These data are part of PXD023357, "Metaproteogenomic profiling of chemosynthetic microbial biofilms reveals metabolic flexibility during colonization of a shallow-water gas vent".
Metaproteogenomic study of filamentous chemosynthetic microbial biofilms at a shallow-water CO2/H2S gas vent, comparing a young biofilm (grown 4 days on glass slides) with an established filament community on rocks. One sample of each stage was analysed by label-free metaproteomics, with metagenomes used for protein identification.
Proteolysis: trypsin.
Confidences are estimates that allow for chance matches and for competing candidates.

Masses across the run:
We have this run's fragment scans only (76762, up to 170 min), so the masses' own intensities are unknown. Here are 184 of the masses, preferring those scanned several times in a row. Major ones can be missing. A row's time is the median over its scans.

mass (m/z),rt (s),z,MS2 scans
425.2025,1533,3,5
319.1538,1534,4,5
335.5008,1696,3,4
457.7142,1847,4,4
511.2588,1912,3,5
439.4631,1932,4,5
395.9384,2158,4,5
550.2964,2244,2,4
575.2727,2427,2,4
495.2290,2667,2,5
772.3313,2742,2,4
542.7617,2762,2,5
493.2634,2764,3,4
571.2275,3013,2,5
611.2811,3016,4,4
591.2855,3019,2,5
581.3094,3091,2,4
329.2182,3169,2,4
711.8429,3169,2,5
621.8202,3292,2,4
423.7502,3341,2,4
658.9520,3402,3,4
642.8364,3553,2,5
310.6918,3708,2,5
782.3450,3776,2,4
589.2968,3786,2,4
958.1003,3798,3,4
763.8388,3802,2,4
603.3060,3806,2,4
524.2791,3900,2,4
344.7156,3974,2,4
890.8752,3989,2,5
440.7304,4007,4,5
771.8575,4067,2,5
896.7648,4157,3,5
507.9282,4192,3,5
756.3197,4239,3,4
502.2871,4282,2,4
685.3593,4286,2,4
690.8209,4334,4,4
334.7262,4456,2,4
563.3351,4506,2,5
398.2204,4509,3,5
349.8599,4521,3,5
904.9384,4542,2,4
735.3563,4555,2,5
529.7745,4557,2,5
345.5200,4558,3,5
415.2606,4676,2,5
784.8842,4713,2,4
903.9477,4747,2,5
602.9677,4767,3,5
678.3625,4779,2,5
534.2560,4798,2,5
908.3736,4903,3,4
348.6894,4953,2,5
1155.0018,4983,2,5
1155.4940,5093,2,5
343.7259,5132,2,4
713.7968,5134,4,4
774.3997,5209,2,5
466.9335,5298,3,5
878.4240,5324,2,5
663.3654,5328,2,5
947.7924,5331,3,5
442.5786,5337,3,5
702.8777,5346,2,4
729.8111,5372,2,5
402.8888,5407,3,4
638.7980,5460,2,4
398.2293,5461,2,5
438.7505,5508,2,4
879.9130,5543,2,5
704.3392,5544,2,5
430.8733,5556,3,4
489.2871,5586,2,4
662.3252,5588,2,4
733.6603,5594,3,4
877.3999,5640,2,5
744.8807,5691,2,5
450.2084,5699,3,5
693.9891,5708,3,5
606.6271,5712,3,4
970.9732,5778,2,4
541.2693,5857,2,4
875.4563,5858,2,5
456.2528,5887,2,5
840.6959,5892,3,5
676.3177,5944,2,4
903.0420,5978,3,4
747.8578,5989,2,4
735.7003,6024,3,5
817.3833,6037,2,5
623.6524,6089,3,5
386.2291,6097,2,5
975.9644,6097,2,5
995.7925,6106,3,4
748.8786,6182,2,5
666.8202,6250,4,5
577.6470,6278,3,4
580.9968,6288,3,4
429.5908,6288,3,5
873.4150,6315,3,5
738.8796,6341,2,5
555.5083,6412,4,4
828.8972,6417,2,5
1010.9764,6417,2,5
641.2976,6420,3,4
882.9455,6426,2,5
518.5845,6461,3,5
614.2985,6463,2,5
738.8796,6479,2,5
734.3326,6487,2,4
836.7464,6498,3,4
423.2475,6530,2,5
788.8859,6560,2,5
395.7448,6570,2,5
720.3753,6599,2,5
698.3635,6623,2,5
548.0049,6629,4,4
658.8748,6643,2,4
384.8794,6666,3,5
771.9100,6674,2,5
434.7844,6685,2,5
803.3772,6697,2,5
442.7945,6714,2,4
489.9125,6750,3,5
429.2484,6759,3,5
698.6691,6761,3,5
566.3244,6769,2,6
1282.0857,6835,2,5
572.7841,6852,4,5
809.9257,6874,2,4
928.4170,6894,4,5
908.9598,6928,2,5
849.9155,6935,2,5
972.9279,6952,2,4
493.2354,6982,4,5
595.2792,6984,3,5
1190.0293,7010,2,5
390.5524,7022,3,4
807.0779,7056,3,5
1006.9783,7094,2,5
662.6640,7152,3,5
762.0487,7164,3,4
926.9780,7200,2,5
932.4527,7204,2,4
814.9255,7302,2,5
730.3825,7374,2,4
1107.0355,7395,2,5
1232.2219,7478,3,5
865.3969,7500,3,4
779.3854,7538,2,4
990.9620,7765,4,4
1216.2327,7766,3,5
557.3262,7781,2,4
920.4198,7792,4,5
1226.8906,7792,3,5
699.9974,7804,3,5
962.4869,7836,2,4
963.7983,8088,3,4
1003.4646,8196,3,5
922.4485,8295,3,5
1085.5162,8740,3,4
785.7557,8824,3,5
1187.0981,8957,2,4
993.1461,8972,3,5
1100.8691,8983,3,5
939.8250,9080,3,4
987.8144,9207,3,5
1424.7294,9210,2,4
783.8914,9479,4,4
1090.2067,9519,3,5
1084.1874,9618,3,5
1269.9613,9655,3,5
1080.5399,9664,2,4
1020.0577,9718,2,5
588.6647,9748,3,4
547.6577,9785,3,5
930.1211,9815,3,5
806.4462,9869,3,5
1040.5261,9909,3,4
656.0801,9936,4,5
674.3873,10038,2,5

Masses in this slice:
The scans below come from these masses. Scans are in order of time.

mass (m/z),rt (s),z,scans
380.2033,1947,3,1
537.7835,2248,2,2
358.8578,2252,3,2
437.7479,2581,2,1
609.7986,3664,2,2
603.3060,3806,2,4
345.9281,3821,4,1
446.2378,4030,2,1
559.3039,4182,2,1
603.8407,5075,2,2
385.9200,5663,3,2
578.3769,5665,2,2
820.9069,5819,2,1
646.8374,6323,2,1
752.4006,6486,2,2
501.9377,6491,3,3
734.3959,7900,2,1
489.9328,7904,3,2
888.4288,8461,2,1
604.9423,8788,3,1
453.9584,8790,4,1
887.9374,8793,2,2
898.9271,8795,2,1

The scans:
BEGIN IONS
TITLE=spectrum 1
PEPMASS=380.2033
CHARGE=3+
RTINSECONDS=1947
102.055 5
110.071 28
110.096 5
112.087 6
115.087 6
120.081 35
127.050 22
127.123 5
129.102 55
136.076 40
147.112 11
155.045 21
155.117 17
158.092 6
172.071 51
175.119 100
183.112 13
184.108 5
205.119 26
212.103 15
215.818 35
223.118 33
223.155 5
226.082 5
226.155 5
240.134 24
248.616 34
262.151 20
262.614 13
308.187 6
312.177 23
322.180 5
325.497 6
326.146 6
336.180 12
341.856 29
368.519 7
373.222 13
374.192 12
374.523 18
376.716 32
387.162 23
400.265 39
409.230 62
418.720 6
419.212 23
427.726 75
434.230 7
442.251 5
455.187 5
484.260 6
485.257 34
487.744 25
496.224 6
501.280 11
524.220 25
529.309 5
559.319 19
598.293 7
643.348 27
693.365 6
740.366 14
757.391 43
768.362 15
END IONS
Marked peaks: 175.119 = y1+ +R, 400.265 = y3+ +PK, 529.309 = y4+ +E, 643.348 = y5+ +N, 322.180 = y5++, 757.391 = y6+ +N, 427.726 = y7++ +P, 172.071 = b2+ +GN, 158.092 = y1-NH3+, 740.366 = y6-NH3+, 418.720 = y7-H2O++, 419.212 = y7-NH3++, 155.045 = b2-NH3+, 374.523 = parent-NH3+++, 326.146 = PNN internal, 455.187 = PNNE internal, 102.055 = E immonium, 112.087 = R-NH3 immonium
Candidates:
1. GNLPNNEPKR 0.99

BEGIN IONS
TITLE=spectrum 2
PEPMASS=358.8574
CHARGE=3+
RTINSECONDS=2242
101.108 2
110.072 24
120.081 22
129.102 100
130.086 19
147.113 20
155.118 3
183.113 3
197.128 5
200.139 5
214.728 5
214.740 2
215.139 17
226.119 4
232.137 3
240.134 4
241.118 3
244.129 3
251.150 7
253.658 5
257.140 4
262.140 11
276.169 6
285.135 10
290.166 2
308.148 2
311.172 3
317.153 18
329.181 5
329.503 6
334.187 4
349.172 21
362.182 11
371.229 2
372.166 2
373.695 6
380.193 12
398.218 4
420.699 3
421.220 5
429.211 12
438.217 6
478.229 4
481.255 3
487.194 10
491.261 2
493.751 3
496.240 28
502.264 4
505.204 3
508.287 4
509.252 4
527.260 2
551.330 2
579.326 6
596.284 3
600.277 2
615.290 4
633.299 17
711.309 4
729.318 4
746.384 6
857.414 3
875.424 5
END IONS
Marked peaks: 147.113 = y1+ +K, 262.140 = y2+ +D, 349.172 = y3+ +S, 496.240 = y4+ +F, 633.299 = y5+ +H, 317.153 = y5++, 746.384 = y6+ +I, 373.695 = y6++, 875.424 = y7+ +E, 438.217 = y7++, 502.264 = y8++ +K, 200.139 = b2+ +AK, 329.181 = b3+ +E, 579.326 = b5+ +IH, 290.166 = b5++, 129.102 = y1-H2O+, 130.086 = y1-NH3+, 244.129 = y2-H2O+, 478.229 = y4-H2O+, 615.290 = y5-H2O+, 308.148 = y5-H2O++, 857.414 = y7-H2O+, 429.211 = y7-H2O++, 493.751 = y8-NH3++, 183.113 = b2-NH3+, 311.172 = b3-H2O+, 551.330 = a5+, 251.150 = IH internal, 257.140 = HF-CO internal, 285.135 = HF internal, 362.182 = EIH-H2O internal, 371.229 = KEI internal, 372.166 = HFS internal, 380.193 = EIH internal, 398.218 = IHF internal, 487.194 = HFSD internal, 508.287 = KEIH internal, 527.260 = EIHF internal, 101.108 = K immonium, 110.072 = H immonium, 120.081 = F immonium
Candidates:
1. AKEIHFSDK 0.99

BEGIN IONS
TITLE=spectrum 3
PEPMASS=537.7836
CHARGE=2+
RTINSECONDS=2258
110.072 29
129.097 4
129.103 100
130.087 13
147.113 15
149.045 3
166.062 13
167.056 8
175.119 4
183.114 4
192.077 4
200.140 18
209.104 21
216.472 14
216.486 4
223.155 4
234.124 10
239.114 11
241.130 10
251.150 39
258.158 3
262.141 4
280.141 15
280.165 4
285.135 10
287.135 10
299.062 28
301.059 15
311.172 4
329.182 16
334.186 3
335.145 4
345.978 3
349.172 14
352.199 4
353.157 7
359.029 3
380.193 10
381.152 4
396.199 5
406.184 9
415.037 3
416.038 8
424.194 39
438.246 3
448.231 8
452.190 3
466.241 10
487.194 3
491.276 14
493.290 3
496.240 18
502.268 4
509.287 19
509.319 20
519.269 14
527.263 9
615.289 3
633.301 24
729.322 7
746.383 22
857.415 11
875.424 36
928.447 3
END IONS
The same neutral mass as scan 2, at another charge and at about the same time. Shared peaks include that scan's y1+, y2+, y3+, y4+, y5+, y6+, y7+ and y8++.
Marked peaks: 147.113 = y1+ +K, 262.141 = y2+ +D, 349.172 = y3+ +S, 496.240 = y4+ +F, 633.301 = y5+ +H, 746.383 = y6+ +I, 875.424 = y7+ +E, 502.268 = y8++ +K, 200.140 = b2+ +AK, 329.182 = b3+ +E, 928.447 = b8+, 129.103 = y1-H2O+, 130.087 = y1-NH3+, 615.289 = y5-H2O+, 857.415 = y7-H2O+, 183.114 = b2-NH3+, 311.172 = b3-H2O+, 380.193 = EIH internal, 487.194 = HFSD internal, 527.263 = EIHF internal, 110.072 = H immonium
Candidates:
1. AKEIHFSDK 0.99

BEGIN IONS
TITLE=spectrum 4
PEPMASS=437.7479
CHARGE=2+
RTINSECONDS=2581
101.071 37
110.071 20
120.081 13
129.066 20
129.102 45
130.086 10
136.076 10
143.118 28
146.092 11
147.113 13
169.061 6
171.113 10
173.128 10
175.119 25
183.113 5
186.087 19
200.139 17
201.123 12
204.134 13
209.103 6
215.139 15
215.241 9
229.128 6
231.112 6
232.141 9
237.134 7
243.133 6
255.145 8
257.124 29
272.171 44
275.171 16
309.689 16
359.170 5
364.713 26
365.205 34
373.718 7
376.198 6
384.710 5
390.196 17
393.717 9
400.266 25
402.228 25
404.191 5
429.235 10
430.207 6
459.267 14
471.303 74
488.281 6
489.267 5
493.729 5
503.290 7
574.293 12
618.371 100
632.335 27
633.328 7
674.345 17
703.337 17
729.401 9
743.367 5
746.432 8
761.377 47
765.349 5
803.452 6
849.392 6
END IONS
Marked peaks: 175.119 = y1+ +R, 272.171 = y2+ +P, 400.266 = y3+ +K, 471.303 = y4+ +A, 618.371 = y5+ +F, 309.689 = y5++, 746.432 = y6+ +Q, 373.718 = y6++, 803.452 = y7+ +G, 402.228 = y7++, 129.066 = b2+ +AG, 257.124 = b3+ +Q, 404.191 = b4+ +F, 255.145 = y2-NH3+, 729.401 = y6-NH3+, 365.205 = y6-NH3++, 393.717 = y7-NH3++, 101.071 = a2+, 229.128 = a3+, 376.198 = a4+, 429.235 = parent-NH3++, 186.087 = GQ internal, 200.139 = AK internal, 120.081 = F immonium
Candidates:
1. AGQFAKPR 0.99

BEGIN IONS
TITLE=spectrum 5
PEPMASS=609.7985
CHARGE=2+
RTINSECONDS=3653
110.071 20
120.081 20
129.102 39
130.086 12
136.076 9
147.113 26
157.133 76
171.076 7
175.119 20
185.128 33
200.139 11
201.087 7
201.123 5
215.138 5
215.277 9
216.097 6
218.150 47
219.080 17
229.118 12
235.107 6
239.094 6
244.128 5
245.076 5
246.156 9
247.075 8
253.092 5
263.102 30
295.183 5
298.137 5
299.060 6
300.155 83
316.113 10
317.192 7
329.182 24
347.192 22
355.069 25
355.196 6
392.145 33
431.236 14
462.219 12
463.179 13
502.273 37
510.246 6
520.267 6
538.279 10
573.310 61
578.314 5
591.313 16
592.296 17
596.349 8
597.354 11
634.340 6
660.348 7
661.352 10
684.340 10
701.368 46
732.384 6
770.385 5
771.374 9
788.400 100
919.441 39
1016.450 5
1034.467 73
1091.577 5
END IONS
Marked peaks: 175.119 = y1+ +R, 246.156 = y2+ +A, 317.192 = y3+ +A, 431.236 = y4+ +N, 502.273 = y5+ +A, 573.310 = y6+ +A, 701.368 = y7+ +Q, 788.400 = y8+ +S, 919.441 = y9+ +M, 1034.467 = y10+ +D, 185.128 = b2+ +AL, 300.155 = b3+ +D, 684.340 = y7-NH3+, 770.385 = y8-H2O+, 771.374 = y8-NH3+, 1016.450 = y10-H2O+, 157.133 = a2+, 201.123 = LD-CO internal, 216.097 = SQ internal, 219.080 = MS internal, 229.118 = LD internal, 247.075 = DM internal
Candidates:
1. ALDMSQAANAAR 0.99

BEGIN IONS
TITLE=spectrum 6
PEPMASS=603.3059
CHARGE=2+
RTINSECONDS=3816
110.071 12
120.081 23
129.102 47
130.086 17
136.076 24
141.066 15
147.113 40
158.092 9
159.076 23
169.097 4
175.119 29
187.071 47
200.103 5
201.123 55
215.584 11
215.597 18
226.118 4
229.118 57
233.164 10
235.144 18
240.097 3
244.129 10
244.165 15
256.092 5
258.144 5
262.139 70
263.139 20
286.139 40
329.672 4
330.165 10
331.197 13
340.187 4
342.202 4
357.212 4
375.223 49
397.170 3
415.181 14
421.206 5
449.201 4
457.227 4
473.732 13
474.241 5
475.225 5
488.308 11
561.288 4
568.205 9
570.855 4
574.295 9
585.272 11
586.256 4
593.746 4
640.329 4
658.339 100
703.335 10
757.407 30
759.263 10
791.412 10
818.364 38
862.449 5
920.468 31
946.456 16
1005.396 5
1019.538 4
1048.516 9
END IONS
Marked peaks: 147.113 = y1+ +K, 244.165 = y2+ +P, 331.197 = y3+ +S, 561.288 = y5+ +TE, 658.339 = y6+ +P, 329.672 = y6++, 757.407 = y7+ +V, 920.468 = y8+ +Y, 1019.538 = y9+ +V, 187.071 = b2+ +GE, 286.139 = b3+ +V, 449.201 = b4+ +Y, 129.102 = y1-H2O+, 130.086 = y1-NH3+, 640.329 = y6-H2O+, 159.076 = a2+, 258.144 = a3+, 421.206 = a4+, 415.181 = PTES internal, 136.076 = Y immonium
Candidates:
1. GEVYVPTESPK 0.99

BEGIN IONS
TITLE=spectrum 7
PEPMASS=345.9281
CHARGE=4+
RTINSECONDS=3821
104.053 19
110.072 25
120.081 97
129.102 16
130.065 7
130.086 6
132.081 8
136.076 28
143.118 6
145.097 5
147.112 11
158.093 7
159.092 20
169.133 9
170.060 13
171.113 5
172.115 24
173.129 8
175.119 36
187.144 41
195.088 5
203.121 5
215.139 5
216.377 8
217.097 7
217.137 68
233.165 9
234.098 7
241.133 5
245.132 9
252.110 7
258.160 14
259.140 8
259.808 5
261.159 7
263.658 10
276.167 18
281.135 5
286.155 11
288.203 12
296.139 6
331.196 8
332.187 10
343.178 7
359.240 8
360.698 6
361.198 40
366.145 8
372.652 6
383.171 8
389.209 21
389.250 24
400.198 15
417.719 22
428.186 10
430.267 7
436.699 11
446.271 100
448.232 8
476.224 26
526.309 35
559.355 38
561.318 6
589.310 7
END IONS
Marked peaks: 175.119 = y1+ +R, 276.167 = y2+ +T, 389.250 = y3+ +I, 526.309 = y4+ +H, 263.658 = y4++, 332.187 = y5++ +H, 360.698 = y6++ +G, 389.209 = y7++ +G, 259.808 = y7+++, 417.719 = y8++ +G, 286.155 = b2+ +WV, 400.198 = b3+ +N, 158.093 = y1-NH3+, 259.140 = y2-NH3+, 383.171 = b3-NH3+, 258.160 = a2+, 252.110 = GGH internal, 110.072 = H immonium, 120.081 = F immonium, 159.092 = W immonium
Candidates:
1. WVNFGGGHHITR 0.99

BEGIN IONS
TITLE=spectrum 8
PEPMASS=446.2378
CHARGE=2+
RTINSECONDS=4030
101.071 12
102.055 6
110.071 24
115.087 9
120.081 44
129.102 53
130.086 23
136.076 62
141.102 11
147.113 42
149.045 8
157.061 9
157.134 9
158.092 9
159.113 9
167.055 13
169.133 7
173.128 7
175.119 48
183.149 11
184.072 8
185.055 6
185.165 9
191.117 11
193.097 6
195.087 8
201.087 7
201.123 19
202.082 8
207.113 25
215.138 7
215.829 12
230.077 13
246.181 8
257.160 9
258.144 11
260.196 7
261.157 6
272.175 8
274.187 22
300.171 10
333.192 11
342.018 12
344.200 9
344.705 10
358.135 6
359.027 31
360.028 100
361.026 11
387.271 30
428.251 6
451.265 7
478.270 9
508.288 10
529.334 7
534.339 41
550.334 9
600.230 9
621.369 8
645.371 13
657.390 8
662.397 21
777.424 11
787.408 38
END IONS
Marked peaks: 175.119 = y1+ +R, 274.187 = y2+ +V, 387.271 = y3+ +L, 534.339 = y4+ +F, 662.397 = y5+ +Q, 777.424 = y6+ +D, 230.077 = b2+ +ND, 358.135 = b3+ +Q, 158.092 = y1-NH3+, 257.160 = y2-NH3+, 645.371 = y5-NH3+, 202.082 = a2+, 101.071 = Q immonium, 120.081 = F immonium
Candidates:
1. NDQFLVR 0.95

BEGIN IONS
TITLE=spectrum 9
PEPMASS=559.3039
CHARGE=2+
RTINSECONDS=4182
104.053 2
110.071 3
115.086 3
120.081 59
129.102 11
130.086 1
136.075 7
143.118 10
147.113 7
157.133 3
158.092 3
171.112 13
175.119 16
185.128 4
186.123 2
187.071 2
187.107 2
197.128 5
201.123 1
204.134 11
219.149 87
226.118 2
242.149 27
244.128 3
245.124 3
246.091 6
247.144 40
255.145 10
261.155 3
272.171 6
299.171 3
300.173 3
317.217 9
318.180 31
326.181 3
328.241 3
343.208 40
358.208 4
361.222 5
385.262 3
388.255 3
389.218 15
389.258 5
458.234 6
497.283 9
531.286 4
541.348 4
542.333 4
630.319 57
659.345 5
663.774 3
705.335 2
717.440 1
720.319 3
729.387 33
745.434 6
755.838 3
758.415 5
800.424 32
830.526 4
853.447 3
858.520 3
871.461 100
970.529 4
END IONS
Marked peaks: 175.119 = y1+ +R, 272.171 = y2+ +P, 343.208 = y3+ +A, 458.234 = y4+ +D, 630.319 = y6+ +AT, 729.387 = y7+ +V, 800.424 = y8+ +A, 871.461 = y9+ +A, 970.529 = y10+ +V, 247.144 = b2+ +FV, 318.180 = b3+ +A, 389.218 = b4+ +A, 158.092 = y1-NH3+, 255.145 = y2-NH3+, 326.181 = y3-NH3+, 853.447 = y9-H2O+, 300.173 = b3-H2O+, 219.149 = a2+, 361.222 = a4+, 143.118 = VA-CO internal, 171.112 = VA internal, 187.071 = DA internal, 242.149 = VAA internal, 120.081 = F immonium
Candidates:
1. FVAAVATDAPR 0.99

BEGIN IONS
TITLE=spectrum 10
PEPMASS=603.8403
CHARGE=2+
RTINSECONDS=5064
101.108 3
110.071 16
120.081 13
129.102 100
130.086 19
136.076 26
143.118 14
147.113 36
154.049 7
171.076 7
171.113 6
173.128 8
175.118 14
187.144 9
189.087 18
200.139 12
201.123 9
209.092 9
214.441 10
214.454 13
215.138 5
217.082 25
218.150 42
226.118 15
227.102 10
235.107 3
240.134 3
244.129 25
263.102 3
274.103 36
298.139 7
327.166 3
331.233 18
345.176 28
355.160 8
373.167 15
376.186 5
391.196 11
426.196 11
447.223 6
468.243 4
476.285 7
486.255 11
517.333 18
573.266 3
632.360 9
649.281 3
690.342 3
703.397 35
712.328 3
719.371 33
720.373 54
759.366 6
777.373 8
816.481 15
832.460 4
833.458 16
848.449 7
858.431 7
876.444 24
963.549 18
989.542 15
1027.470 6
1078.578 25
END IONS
Marked peaks: 147.113 = y1+ +K, 218.150 = y2+ +A, 331.233 = y3+ +I, 517.333 = y5+ +SV, 632.360 = y6+ +D, 703.397 = y7+ +A, 816.481 = y8+ +I, 963.549 = y9+ +F, 1078.578 = y10+ +D, 244.129 = b2+ +KD, 391.196 = b3+ +F, 690.342 = b6+ +IAD, 777.373 = b7+ +S, 876.444 = b8+ +V, 129.102 = y1-H2O+, 130.086 = y1-NH3+, 200.139 = y2-H2O+, 201.123 = y2-NH3+, 226.118 = b2-H2O+, 227.102 = b2-NH3+, 759.366 = b7-H2O+, 858.431 = b8-H2O+, 101.108 = a1+, 848.449 = a8+, 235.107 = DF-CO internal, 263.102 = DF internal, 274.103 = ADS internal, 376.186 = DFI internal, 447.223 = DFIA internal, 120.081 = F immonium
Candidates:
1. KDFIADSVIAK 0.99

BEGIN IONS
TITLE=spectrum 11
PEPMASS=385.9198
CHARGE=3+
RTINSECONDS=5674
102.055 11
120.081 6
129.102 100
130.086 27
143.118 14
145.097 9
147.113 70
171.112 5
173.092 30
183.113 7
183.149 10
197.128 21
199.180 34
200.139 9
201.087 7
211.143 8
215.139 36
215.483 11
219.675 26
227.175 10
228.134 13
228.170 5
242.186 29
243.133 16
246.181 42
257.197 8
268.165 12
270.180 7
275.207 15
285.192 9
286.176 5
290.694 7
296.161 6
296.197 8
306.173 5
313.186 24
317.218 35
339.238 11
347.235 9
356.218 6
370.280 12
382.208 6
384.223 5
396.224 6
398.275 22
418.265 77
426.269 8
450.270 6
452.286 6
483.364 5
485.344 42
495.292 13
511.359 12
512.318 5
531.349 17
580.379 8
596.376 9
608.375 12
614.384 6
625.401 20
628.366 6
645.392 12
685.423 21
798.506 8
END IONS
Marked peaks: 147.113 = y1+ +K, 246.181 = y2+ +V, 317.218 = y3+ +A, 418.265 = y4+ +T, 531.349 = y5+ +I, 645.392 = y6+ +N, 242.186 = b2+ +LK, 398.275 = b4+ +GV, 511.359 = b5+ +L, 625.401 = b6+ +N, 129.102 = y1-H2O+, 130.086 = y1-NH3+, 228.170 = y2-H2O+, 628.366 = y6-NH3+, 608.375 = b6-NH3+, 370.280 = a4+, 483.364 = a5+, 268.165 = ITA-H2O internal, 270.180 = GVL internal, 285.192 = KGV internal, 286.176 = ITA internal, 384.223 = GVLN internal
Candidates:
1. LKGVLNITAVK 0.99
Likely also present: LLELAEPLKK (3+, m/z 385.24): 227.175 = b2+, 275.207 = y2+, 356.218 = b3+, 485.344 = y4+, 614.384 = y5+, 685.423 = y6+, 798.506 = y7+

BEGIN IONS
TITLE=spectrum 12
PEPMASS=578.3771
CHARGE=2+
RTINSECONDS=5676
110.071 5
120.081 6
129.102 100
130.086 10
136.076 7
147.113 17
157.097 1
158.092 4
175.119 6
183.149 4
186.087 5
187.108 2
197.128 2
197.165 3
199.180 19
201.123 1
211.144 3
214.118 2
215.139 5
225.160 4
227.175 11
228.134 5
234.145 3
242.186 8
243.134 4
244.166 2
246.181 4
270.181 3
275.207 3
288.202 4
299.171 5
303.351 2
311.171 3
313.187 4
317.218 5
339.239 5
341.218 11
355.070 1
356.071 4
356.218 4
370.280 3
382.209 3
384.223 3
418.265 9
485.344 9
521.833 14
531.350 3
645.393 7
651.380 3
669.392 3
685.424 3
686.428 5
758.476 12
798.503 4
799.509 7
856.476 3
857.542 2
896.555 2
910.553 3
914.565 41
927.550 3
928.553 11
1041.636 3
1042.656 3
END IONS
The same neutral mass as scan 11, in a different charge state and at about the same time. The peaks in common include that scan's b2+, y1+, y2+, y3+, y4+, y5+ and y6+.
Marked peaks: 147.113 = y1+ +K, 246.181 = y2+ +V, 317.218 = y3+ +A, 418.265 = y4+ +T, 531.350 = y5+ +I, 645.393 = y6+ +N, 758.476 = y7+ +L, 857.542 = y8+ +V, 914.565 = y9+ +G, 1042.656 = y10+ +K, 521.833 = y10++, 242.186 = b2+ +LK, 129.102 = y1-H2O+, 130.086 = y1-NH3+, 896.555 = y9-H2O+, 225.160 = b2-NH3+, 270.181 = GVL internal, 341.218 = LNI internal, 384.223 = GVLN internal
Candidates:
1. LKGVLNITAVK 0.99

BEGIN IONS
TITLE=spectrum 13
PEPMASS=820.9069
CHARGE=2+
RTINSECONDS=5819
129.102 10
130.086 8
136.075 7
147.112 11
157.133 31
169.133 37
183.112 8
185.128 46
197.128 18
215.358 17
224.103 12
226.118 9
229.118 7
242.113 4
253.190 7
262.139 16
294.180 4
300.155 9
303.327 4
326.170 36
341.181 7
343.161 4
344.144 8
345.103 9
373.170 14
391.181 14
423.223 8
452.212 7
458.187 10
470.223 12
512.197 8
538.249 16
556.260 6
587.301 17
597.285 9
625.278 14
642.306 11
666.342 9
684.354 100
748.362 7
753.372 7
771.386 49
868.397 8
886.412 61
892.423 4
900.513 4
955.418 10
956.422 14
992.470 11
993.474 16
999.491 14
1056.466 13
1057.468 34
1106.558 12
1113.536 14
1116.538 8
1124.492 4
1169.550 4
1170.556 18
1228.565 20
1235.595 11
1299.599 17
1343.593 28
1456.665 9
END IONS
Marked peaks: 147.112 = y1+ +K, 262.139 = y2+ +D, 391.181 = y3+ +E, 587.301 = y5+ +PV, 684.354 = y6+ +P, 771.386 = y7+ +S, 886.412 = y8+ +D, 999.491 = y9+ +I, 1113.536 = y10+ +N, 1228.565 = y11+ +D, 1343.593 = y12+ +D, 1456.665 = y13+ +L, 185.128 = b2+ +IA, 642.306 = b6+, 129.102 = y1-H2O+, 130.086 = y1-NH3+, 373.170 = y3-H2O+, 666.342 = y6-H2O+, 753.372 = y7-H2O+, 868.397 = y8-H2O+, 625.278 = b6-NH3+, 157.133 = a2+, 169.133 = PV-CO internal, 197.128 = PV internal, 229.118 = LD internal, 294.180 = PPV internal, 300.155 = ALD internal, 326.170 = PVE internal, 343.161 = DNI internal, 344.144 = LDD internal, 345.103 = DDN internal, 423.223 = PPVE internal, 458.187 = LDDN internal, 538.249 = PPVED internal
Candidates:
1. IALDDNIDSPPVEDK 0.99

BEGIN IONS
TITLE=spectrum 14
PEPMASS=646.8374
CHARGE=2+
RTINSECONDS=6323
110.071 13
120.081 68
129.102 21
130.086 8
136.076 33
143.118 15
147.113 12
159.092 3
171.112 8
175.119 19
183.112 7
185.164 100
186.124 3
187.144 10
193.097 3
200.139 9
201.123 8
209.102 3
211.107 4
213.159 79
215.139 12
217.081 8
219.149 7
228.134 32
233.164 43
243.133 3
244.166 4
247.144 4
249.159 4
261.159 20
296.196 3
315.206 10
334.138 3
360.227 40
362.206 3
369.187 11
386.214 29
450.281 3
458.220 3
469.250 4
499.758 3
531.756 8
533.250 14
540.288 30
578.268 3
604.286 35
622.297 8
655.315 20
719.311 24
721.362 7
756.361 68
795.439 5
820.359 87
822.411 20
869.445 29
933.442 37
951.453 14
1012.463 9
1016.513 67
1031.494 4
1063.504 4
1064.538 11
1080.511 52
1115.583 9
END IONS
Marked peaks: 175.119 = y1+ +R, 386.214 = y3+ +PN, 533.250 = y4+ +M(ox), 604.286 = y5+ +A, 719.311 = y6+ +D, 820.359 = y7+ +T, 933.442 = y8+ +L, 1080.511 = y9+ +F, 213.159 = b2+ +IV, 360.227 = b3+ +F, 369.187 = y3-NH3+, 469.250 = y4-CH4SO+, 540.288 = y5-CH4SO+, 655.315 = y6-CH4SO+, 756.361 = y7-CH4SO+, 869.445 = y8-CH4SO+, 458.220 = y8-H2O++, 1016.513 = y9-CH4SO+, 531.756 = y9-H2O++, 1115.583 = y10-CH4SO+, 185.164 = a2+, 187.144 = LT-CO internal, 215.139 = LT internal, 217.081 = TD internal, 219.149 = VF-CO internal, 233.164 = FL-CO internal, 247.144 = VF internal, 261.159 = FL internal, 362.206 = FLT internal, 120.081 = F immonium
Candidates:
1. IVFLTDAM(ox)PNR 0.99

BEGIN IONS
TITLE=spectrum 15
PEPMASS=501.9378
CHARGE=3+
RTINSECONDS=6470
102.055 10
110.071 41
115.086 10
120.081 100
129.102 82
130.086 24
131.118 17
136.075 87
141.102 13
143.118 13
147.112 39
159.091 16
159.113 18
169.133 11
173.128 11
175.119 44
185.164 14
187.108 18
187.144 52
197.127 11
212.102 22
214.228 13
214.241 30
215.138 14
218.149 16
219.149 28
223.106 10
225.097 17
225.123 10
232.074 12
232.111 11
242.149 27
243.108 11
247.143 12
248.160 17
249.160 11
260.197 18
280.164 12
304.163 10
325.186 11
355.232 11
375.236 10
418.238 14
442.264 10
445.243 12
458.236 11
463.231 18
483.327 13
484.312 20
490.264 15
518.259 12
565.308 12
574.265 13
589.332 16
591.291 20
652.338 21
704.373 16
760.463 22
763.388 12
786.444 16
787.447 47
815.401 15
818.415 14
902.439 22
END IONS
Marked peaks: 147.112 = y1+ +K, 218.149 = y2+ +A, 463.231 = y4+ +NM, 591.291 = y5+ +Q, 704.373 = y6+ +I, 818.415 = y7+ +N, 458.236 = y8++ +P, 442.264 = b4+, 589.332 = b5+ +F, 129.102 = y1-H2O+, 130.086 = y1-NH3+, 574.265 = y5-NH3+, 325.186 = b3-H2O+, 490.264 = KDVF internal, 120.081 = F immonium
Candidates:
1. VKDVFPNIQNMAK 0.99

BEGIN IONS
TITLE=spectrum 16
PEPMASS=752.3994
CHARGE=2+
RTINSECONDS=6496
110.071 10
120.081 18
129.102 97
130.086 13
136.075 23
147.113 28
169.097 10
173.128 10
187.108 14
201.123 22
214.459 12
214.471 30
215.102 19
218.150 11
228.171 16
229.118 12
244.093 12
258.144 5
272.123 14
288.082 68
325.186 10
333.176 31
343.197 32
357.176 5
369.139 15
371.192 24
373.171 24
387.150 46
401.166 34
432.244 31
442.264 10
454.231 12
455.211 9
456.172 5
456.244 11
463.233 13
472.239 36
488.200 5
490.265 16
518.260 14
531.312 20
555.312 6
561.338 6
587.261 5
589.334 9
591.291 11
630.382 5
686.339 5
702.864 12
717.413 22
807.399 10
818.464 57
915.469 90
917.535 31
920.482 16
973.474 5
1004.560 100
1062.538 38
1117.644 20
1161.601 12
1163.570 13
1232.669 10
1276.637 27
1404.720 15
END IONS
Same neutral mass as scan 15, in a different charge state and at about the same time. The peaks in common include that scan's b4+, b5+, y1+, y2+, y4+ and y5+.
Marked peaks: 147.113 = y1+ +K, 218.150 = y2+ +A, 463.233 = y4+ +NM, 591.291 = y5+ +Q, 915.469 = y8+ +PNI, 1062.538 = y9+ +F, 1161.601 = y10+ +V, 1276.637 = y11+ +D, 1404.720 = y12+ +K, 702.864 = y12++, 228.171 = b2+ +VK, 343.197 = b3+ +D, 442.264 = b4+ +V, 589.334 = b5+ +F, 129.102 = y1-H2O+, 130.086 = y1-NH3+, 201.123 = y2-NH3+, 325.186 = b3-H2O+, 561.338 = a5+, 490.265 = KDVF internal, 120.081 = F immonium
Candidates:
1. VKDVFPNIQNMAK 0.90

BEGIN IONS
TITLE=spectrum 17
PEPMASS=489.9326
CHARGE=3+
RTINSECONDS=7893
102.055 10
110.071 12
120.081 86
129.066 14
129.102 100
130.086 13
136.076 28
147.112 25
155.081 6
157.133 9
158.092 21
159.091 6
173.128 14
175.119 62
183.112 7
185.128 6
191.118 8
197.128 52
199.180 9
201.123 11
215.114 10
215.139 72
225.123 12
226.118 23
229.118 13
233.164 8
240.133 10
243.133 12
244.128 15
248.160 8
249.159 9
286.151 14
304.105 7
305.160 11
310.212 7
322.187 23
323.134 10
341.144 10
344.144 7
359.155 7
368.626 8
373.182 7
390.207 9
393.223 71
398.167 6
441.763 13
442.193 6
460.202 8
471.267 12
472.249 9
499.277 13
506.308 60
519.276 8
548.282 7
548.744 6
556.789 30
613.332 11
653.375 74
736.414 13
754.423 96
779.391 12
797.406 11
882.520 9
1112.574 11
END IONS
Marked peaks: 175.119 = y1+ +R, 322.187 = y2+ +F, 393.223 = y3+ +A, 506.308 = y4+ +L, 653.375 = y5+ +F, 754.423 = y6+ +T, 882.520 = y7+ +K, 441.763 = y7++, 499.277 = y8++ +D, 1112.574 = y9+ +D, 556.789 = y9++, 613.332 = y10++ +I, 243.133 = b2+ +EL, 158.092 = y1-NH3+, 305.160 = y2-NH3+, 736.414 = y6-H2O+, 548.282 = y9-NH3++, 225.123 = b2-H2O+, 797.406 = b7-H2O+, 102.055 = a1+, 215.139 = a2+, 157.133 = LA-CO internal, 185.128 = LA internal, 201.123 = ID-CO internal, 229.118 = ID internal, 244.128 = DK internal, 344.144 = IDD internal, 359.155 = DDK internal, 460.202 = DDKT internal, 120.081 = F immonium
Candidates:
1. ELIDDKTFLAFR 0.99

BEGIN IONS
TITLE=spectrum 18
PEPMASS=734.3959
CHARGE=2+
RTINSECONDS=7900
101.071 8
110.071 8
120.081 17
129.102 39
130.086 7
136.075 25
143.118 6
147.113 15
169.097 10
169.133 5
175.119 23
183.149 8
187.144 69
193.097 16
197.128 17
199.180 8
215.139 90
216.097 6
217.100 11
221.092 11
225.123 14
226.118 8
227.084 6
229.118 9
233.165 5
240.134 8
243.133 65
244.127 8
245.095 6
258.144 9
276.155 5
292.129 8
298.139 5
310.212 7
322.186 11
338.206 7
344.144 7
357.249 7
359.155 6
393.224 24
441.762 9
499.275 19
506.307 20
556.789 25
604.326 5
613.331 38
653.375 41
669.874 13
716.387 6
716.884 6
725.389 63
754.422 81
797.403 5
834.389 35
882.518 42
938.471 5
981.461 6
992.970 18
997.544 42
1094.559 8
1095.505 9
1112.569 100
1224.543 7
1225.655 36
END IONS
Same neutral mass as scan 17, at another charge and at about the same time. The peaks in common include that scan's y5+, y6+, y7+, y7++, y8++, y9+, y9++ and y10++.
Marked peaks: 175.119 = y1+ +R, 322.186 = y2+ +F, 393.224 = y3+ +A, 506.307 = y4+ +L, 653.375 = y5+ +F, 754.422 = y6+ +T, 882.518 = y7+ +K, 441.762 = y7++, 997.544 = y8+ +D, 499.275 = y8++, 1112.569 = y9+ +D, 556.789 = y9++, 1225.655 = y10+ +I, 613.331 = y10++, 669.874 = y11++ +L, 243.133 = b2+ +EL, 1094.559 = y9-H2O+, 604.326 = y10-H2O++, 225.123 = b2-H2O+, 338.206 = b3-H2O+, 797.403 = b7-H2O+, 215.139 = a2+, 725.389 = parent-H2O++, 229.118 = ID internal, 244.127 = DK internal, 344.144 = IDD internal, 359.155 = DDK internal, 120.081 = F immonium
Candidates:
1. ELIDDKTFLAFR 0.99

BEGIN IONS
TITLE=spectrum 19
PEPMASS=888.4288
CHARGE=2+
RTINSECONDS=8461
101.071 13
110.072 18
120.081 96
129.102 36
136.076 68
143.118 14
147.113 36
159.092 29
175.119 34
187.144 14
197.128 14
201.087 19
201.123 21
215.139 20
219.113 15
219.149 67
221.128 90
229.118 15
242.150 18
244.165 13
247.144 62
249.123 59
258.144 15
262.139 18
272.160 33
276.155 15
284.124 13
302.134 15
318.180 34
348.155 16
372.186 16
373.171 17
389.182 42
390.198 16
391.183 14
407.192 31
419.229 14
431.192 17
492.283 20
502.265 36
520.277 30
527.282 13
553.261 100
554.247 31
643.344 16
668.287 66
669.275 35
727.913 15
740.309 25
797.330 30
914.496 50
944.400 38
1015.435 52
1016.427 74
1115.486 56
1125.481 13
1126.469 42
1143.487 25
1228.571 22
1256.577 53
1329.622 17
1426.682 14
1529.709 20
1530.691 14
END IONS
Marked peaks: 147.113 = y1+ +K, 262.139 = y2+ +D, 390.198 = y3+ +Q, 553.261 = y4+ +Y, 668.287 = y5+ +N(deam), 797.330 = y6+ +E, 944.400 = y7+ +F, 1015.435 = y8+ +A, 1143.487 = y9+ +Q, 1256.577 = y10+ +I, 1426.682 = y12+ +GI, 249.123 = b2+ +TF, 407.192 = b4+ +TG, 520.277 = b5+ +I, 129.102 = y1-H2O+, 372.186 = y3-H2O+, 373.171 = y3-NH3+, 1125.481 = y9-H2O+, 1126.469 = y9-NH3+, 389.182 = b4-H2O+, 502.265 = b5-H2O+, 221.128 = a2+, 492.283 = a5+, 219.113 = AF internal, 242.150 = IQ internal, 272.160 = TGI internal, 348.155 = AFE internal, 419.229 = FTGI internal, 101.071 = Q immonium, 120.081 = F immonium, 136.076 = Y immonium
Candidates:
1. TFTGIIQAFEN(deam)YQDK 0.95

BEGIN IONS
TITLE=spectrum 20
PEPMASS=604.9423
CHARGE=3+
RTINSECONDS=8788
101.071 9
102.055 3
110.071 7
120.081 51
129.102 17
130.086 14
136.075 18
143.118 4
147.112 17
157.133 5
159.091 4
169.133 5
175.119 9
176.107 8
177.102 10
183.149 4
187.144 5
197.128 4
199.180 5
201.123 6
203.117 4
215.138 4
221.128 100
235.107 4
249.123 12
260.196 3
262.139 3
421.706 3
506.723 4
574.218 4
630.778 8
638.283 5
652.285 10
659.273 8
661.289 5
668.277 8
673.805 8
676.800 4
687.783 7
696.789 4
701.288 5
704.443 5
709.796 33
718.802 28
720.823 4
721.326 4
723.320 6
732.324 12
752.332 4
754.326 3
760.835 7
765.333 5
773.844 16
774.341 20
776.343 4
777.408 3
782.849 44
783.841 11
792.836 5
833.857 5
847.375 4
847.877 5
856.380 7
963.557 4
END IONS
Marked peaks: nothing assigned
Candidates: unidentified

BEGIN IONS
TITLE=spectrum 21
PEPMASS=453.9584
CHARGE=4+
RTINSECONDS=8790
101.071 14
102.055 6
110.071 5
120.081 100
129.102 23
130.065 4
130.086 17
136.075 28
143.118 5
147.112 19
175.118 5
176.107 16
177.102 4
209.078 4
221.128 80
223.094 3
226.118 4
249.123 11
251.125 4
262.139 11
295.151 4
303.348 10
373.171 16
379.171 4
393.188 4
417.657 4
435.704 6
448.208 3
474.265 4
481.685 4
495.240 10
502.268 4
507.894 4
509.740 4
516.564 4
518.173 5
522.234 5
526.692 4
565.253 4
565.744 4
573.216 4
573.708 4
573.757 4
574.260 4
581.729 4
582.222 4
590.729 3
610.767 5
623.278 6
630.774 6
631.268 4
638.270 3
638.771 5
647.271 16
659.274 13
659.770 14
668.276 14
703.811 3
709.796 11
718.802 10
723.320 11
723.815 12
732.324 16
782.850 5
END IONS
Relative to scan 19, the neutral mass is about 36.96 Da heavier. The peaks in common include scan 19's b2+, y1+ and y2+.
Marked peaks: 147.112 = y1+ +K, 262.139 = y2+ +D, 590.729 = y9++, 647.271 = y10++ +I, 703.811 = y11++ +I, 732.324 = y12++ +G, 782.850 = y13++ +T, 249.123 = b2+ +TF, 129.102 = y1-H2O+, 130.086 = y1-NH3+, 373.171 = y3-NH3+, 581.729 = y9-H2O++, 582.222 = y9-NH3++, 638.270 = y10-H2O++, 723.320 = y12-H2O++, 723.815 = y12-NH3++, 502.268 = b5-H2O+, 221.128 = a2+, 101.071 = Q immonium, 120.081 = F immonium, 136.075 = Y immonium
Candidates:
1. TFTGIIQAFENYQDK + a calcium ion in place of two protons (+37.947 Da) (site open) 0.90

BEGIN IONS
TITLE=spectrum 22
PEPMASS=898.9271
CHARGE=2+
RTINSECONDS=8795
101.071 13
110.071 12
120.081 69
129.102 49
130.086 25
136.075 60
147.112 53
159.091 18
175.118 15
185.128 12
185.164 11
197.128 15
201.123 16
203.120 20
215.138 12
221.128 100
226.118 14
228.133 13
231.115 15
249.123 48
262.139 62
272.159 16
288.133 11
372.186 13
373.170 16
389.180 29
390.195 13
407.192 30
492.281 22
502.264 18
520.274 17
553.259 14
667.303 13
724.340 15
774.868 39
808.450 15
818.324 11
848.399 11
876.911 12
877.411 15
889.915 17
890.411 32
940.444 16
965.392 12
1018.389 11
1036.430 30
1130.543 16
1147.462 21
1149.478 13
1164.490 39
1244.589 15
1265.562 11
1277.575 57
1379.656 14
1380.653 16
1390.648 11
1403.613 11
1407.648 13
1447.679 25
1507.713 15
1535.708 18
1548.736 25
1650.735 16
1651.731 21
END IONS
Compared with scan 21, the neutral mass is about 15.96 Da lighter. Recurring here: that scan's b2+, y1+ and y2+. Shifted by that mass, divided by the ion's charge: that scan's y12++ to 724.340, y13++ to 774.868.
Marked peaks: 147.112 = y1+ +K, 262.139 = y2+ +D, 390.195 = y3+ +Q, 553.259 = y4+ +Y, 667.303 = y5+ +N, 818.324 = y6+ +E(na), 965.392 = y7+ +F, 1036.430 = y8+ +A, 1164.490 = y9+ +Q, 1277.575 = y10+ +I, 1390.648 = y11+ +I, 1447.679 = y12+ +G, 724.340 = y12++, 1548.736 = y13+ +T, 774.868 = y13++, 848.399 = y14++ +F, 249.123 = b2+ +TF, 407.192 = b4+ +TG, 520.274 = b5+ +I, 1130.543 = b10+, 1244.589 = b11+ +N, 1407.648 = b12+ +Y, 1535.708 = b13+ +Q, 1650.735 = b14+ +D, 129.102 = y1-H2O+, 130.086 = y1-NH3+, 372.186 = y3-H2O+, 373.170 = y3-NH3+, 1147.462 = y9-NH3+, 231.115 = b2-H2O+, 389.180 = b4-H2O+, 502.264 = b5-H2O+, 221.128 = a2+, 492.281 = a5+, 1379.656 = a12+, 1507.713 = a13+, 889.915 = parent-H2O++, 890.411 = parent-NH3++, 272.159 = TGI internal, 101.071 = Q immonium, 120.081 = F immonium, 136.075 = Y immonium, 1380.653 = a12+ 13C, 1651.731 = b14+ 13C
Candidates:
1. TFTGIIQAFENYQDK + a sodium ion in place of a proton (+21.982 Da) (site open) 0.90

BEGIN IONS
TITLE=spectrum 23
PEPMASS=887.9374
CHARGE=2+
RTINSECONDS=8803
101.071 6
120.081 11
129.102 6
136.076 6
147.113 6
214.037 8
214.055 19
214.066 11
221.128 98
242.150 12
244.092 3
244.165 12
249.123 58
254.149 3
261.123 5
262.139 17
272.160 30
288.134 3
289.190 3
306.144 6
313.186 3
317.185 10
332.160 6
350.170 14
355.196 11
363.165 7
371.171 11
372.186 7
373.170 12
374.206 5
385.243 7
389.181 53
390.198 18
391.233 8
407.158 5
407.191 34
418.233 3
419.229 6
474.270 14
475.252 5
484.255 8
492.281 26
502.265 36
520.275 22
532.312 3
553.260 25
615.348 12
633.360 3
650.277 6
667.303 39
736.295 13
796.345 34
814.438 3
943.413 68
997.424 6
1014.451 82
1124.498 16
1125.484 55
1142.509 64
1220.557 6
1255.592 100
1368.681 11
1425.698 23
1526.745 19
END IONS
Against scan 19, this peptide measures about 0.98 Da lighter. Recurring here: scan 19's b2+, b4+, b5+, y1+, y2+, y3+ and y4+. Moved by the same mass: that scan's y5+ to 667.303, y6+ to 796.345, y7+ to 943.413, y8+ to 1014.451, y9+ to 1142.509.
Marked peaks: 147.113 = y1+ +K, 262.139 = y2+ +D, 390.198 = y3+ +Q, 553.260 = y4+ +Y, 667.303 = y5+ +N, 796.345 = y6+ +E, 943.413 = y7+ +F, 1014.451 = y8+ +A, 1142.509 = y9+ +Q, 1255.592 = y10+ +I, 1368.681 = y11+ +I, 1425.698 = y12+ +G, 1526.745 = y13+ +T, 249.123 = b2+ +TF, 350.170 = b3+ +T, 407.191 = b4+ +G, 520.275 = b5+ +I, 633.360 = b6+ +I, 129.102 = y1-H2O+, 372.186 = y3-H2O+, 373.170 = y3-NH3+, 650.277 = y5-NH3+, 997.424 = y8-NH3+, 1124.498 = y9-H2O+, 1125.484 = y9-NH3+, 332.160 = b3-H2O+, 389.181 = b4-H2O+, 502.265 = b5-H2O+, 615.348 = b6-H2O+, 814.438 = b8-H2O+, 221.128 = a2+, 492.281 = a5+, 242.150 = IQ internal, 244.092 = EN internal, 254.149 = TGI-H2O internal, 272.160 = TGI internal, 288.134 = FTG-H2O internal, 306.144 = FTG internal, 313.186 = IQA internal, 385.243 = TGII internal, 407.158 = ENY internal, 419.229 = FTGI internal, 101.071 = Q immonium, 120.081 = F immonium, 136.076 = Y immonium
Candidates:
1. TFTGIIQAFENYQDK 0.99

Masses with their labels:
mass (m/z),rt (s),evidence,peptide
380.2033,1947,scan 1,GNLPNNEPKR
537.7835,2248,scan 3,AKEIHFSDK
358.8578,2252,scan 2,AKEIHFSDK
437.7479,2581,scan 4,AGQFAKPR
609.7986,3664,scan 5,ALDMSQAANAAR
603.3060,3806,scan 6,GEVYVPTESPK
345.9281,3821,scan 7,WVNFGGGHHITR
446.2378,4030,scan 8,NDQFLVR
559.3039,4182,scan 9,FVAAVATDAPR
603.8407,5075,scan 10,KDFIADSVIAK
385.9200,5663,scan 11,LKGVLNITAVK
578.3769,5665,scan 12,LKGVLNITAVK
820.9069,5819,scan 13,IALDDNIDSPPVEDK
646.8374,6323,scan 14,IVFLTDAM(ox)PNR
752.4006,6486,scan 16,VKDVFPNIQNMAK
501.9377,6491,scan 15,VKDVFPNIQNMAK
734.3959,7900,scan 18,ELIDDKTFLAFR
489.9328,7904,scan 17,ELIDDKTFLAFR
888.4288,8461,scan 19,TFTGIIQAFEN(deam)YQDK
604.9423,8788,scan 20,not assigned
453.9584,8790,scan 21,"TFTGIIQAFENYQDK and a calcium ion in place of two protons (+37.947 Da), position not fixed by the fragments"
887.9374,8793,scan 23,TFTGIIQAFENYQDK
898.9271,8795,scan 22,"TFTGIIQAFENYQDK, carrying a sodium ion in place of a proton (+21.982 Da) at an undetermined site"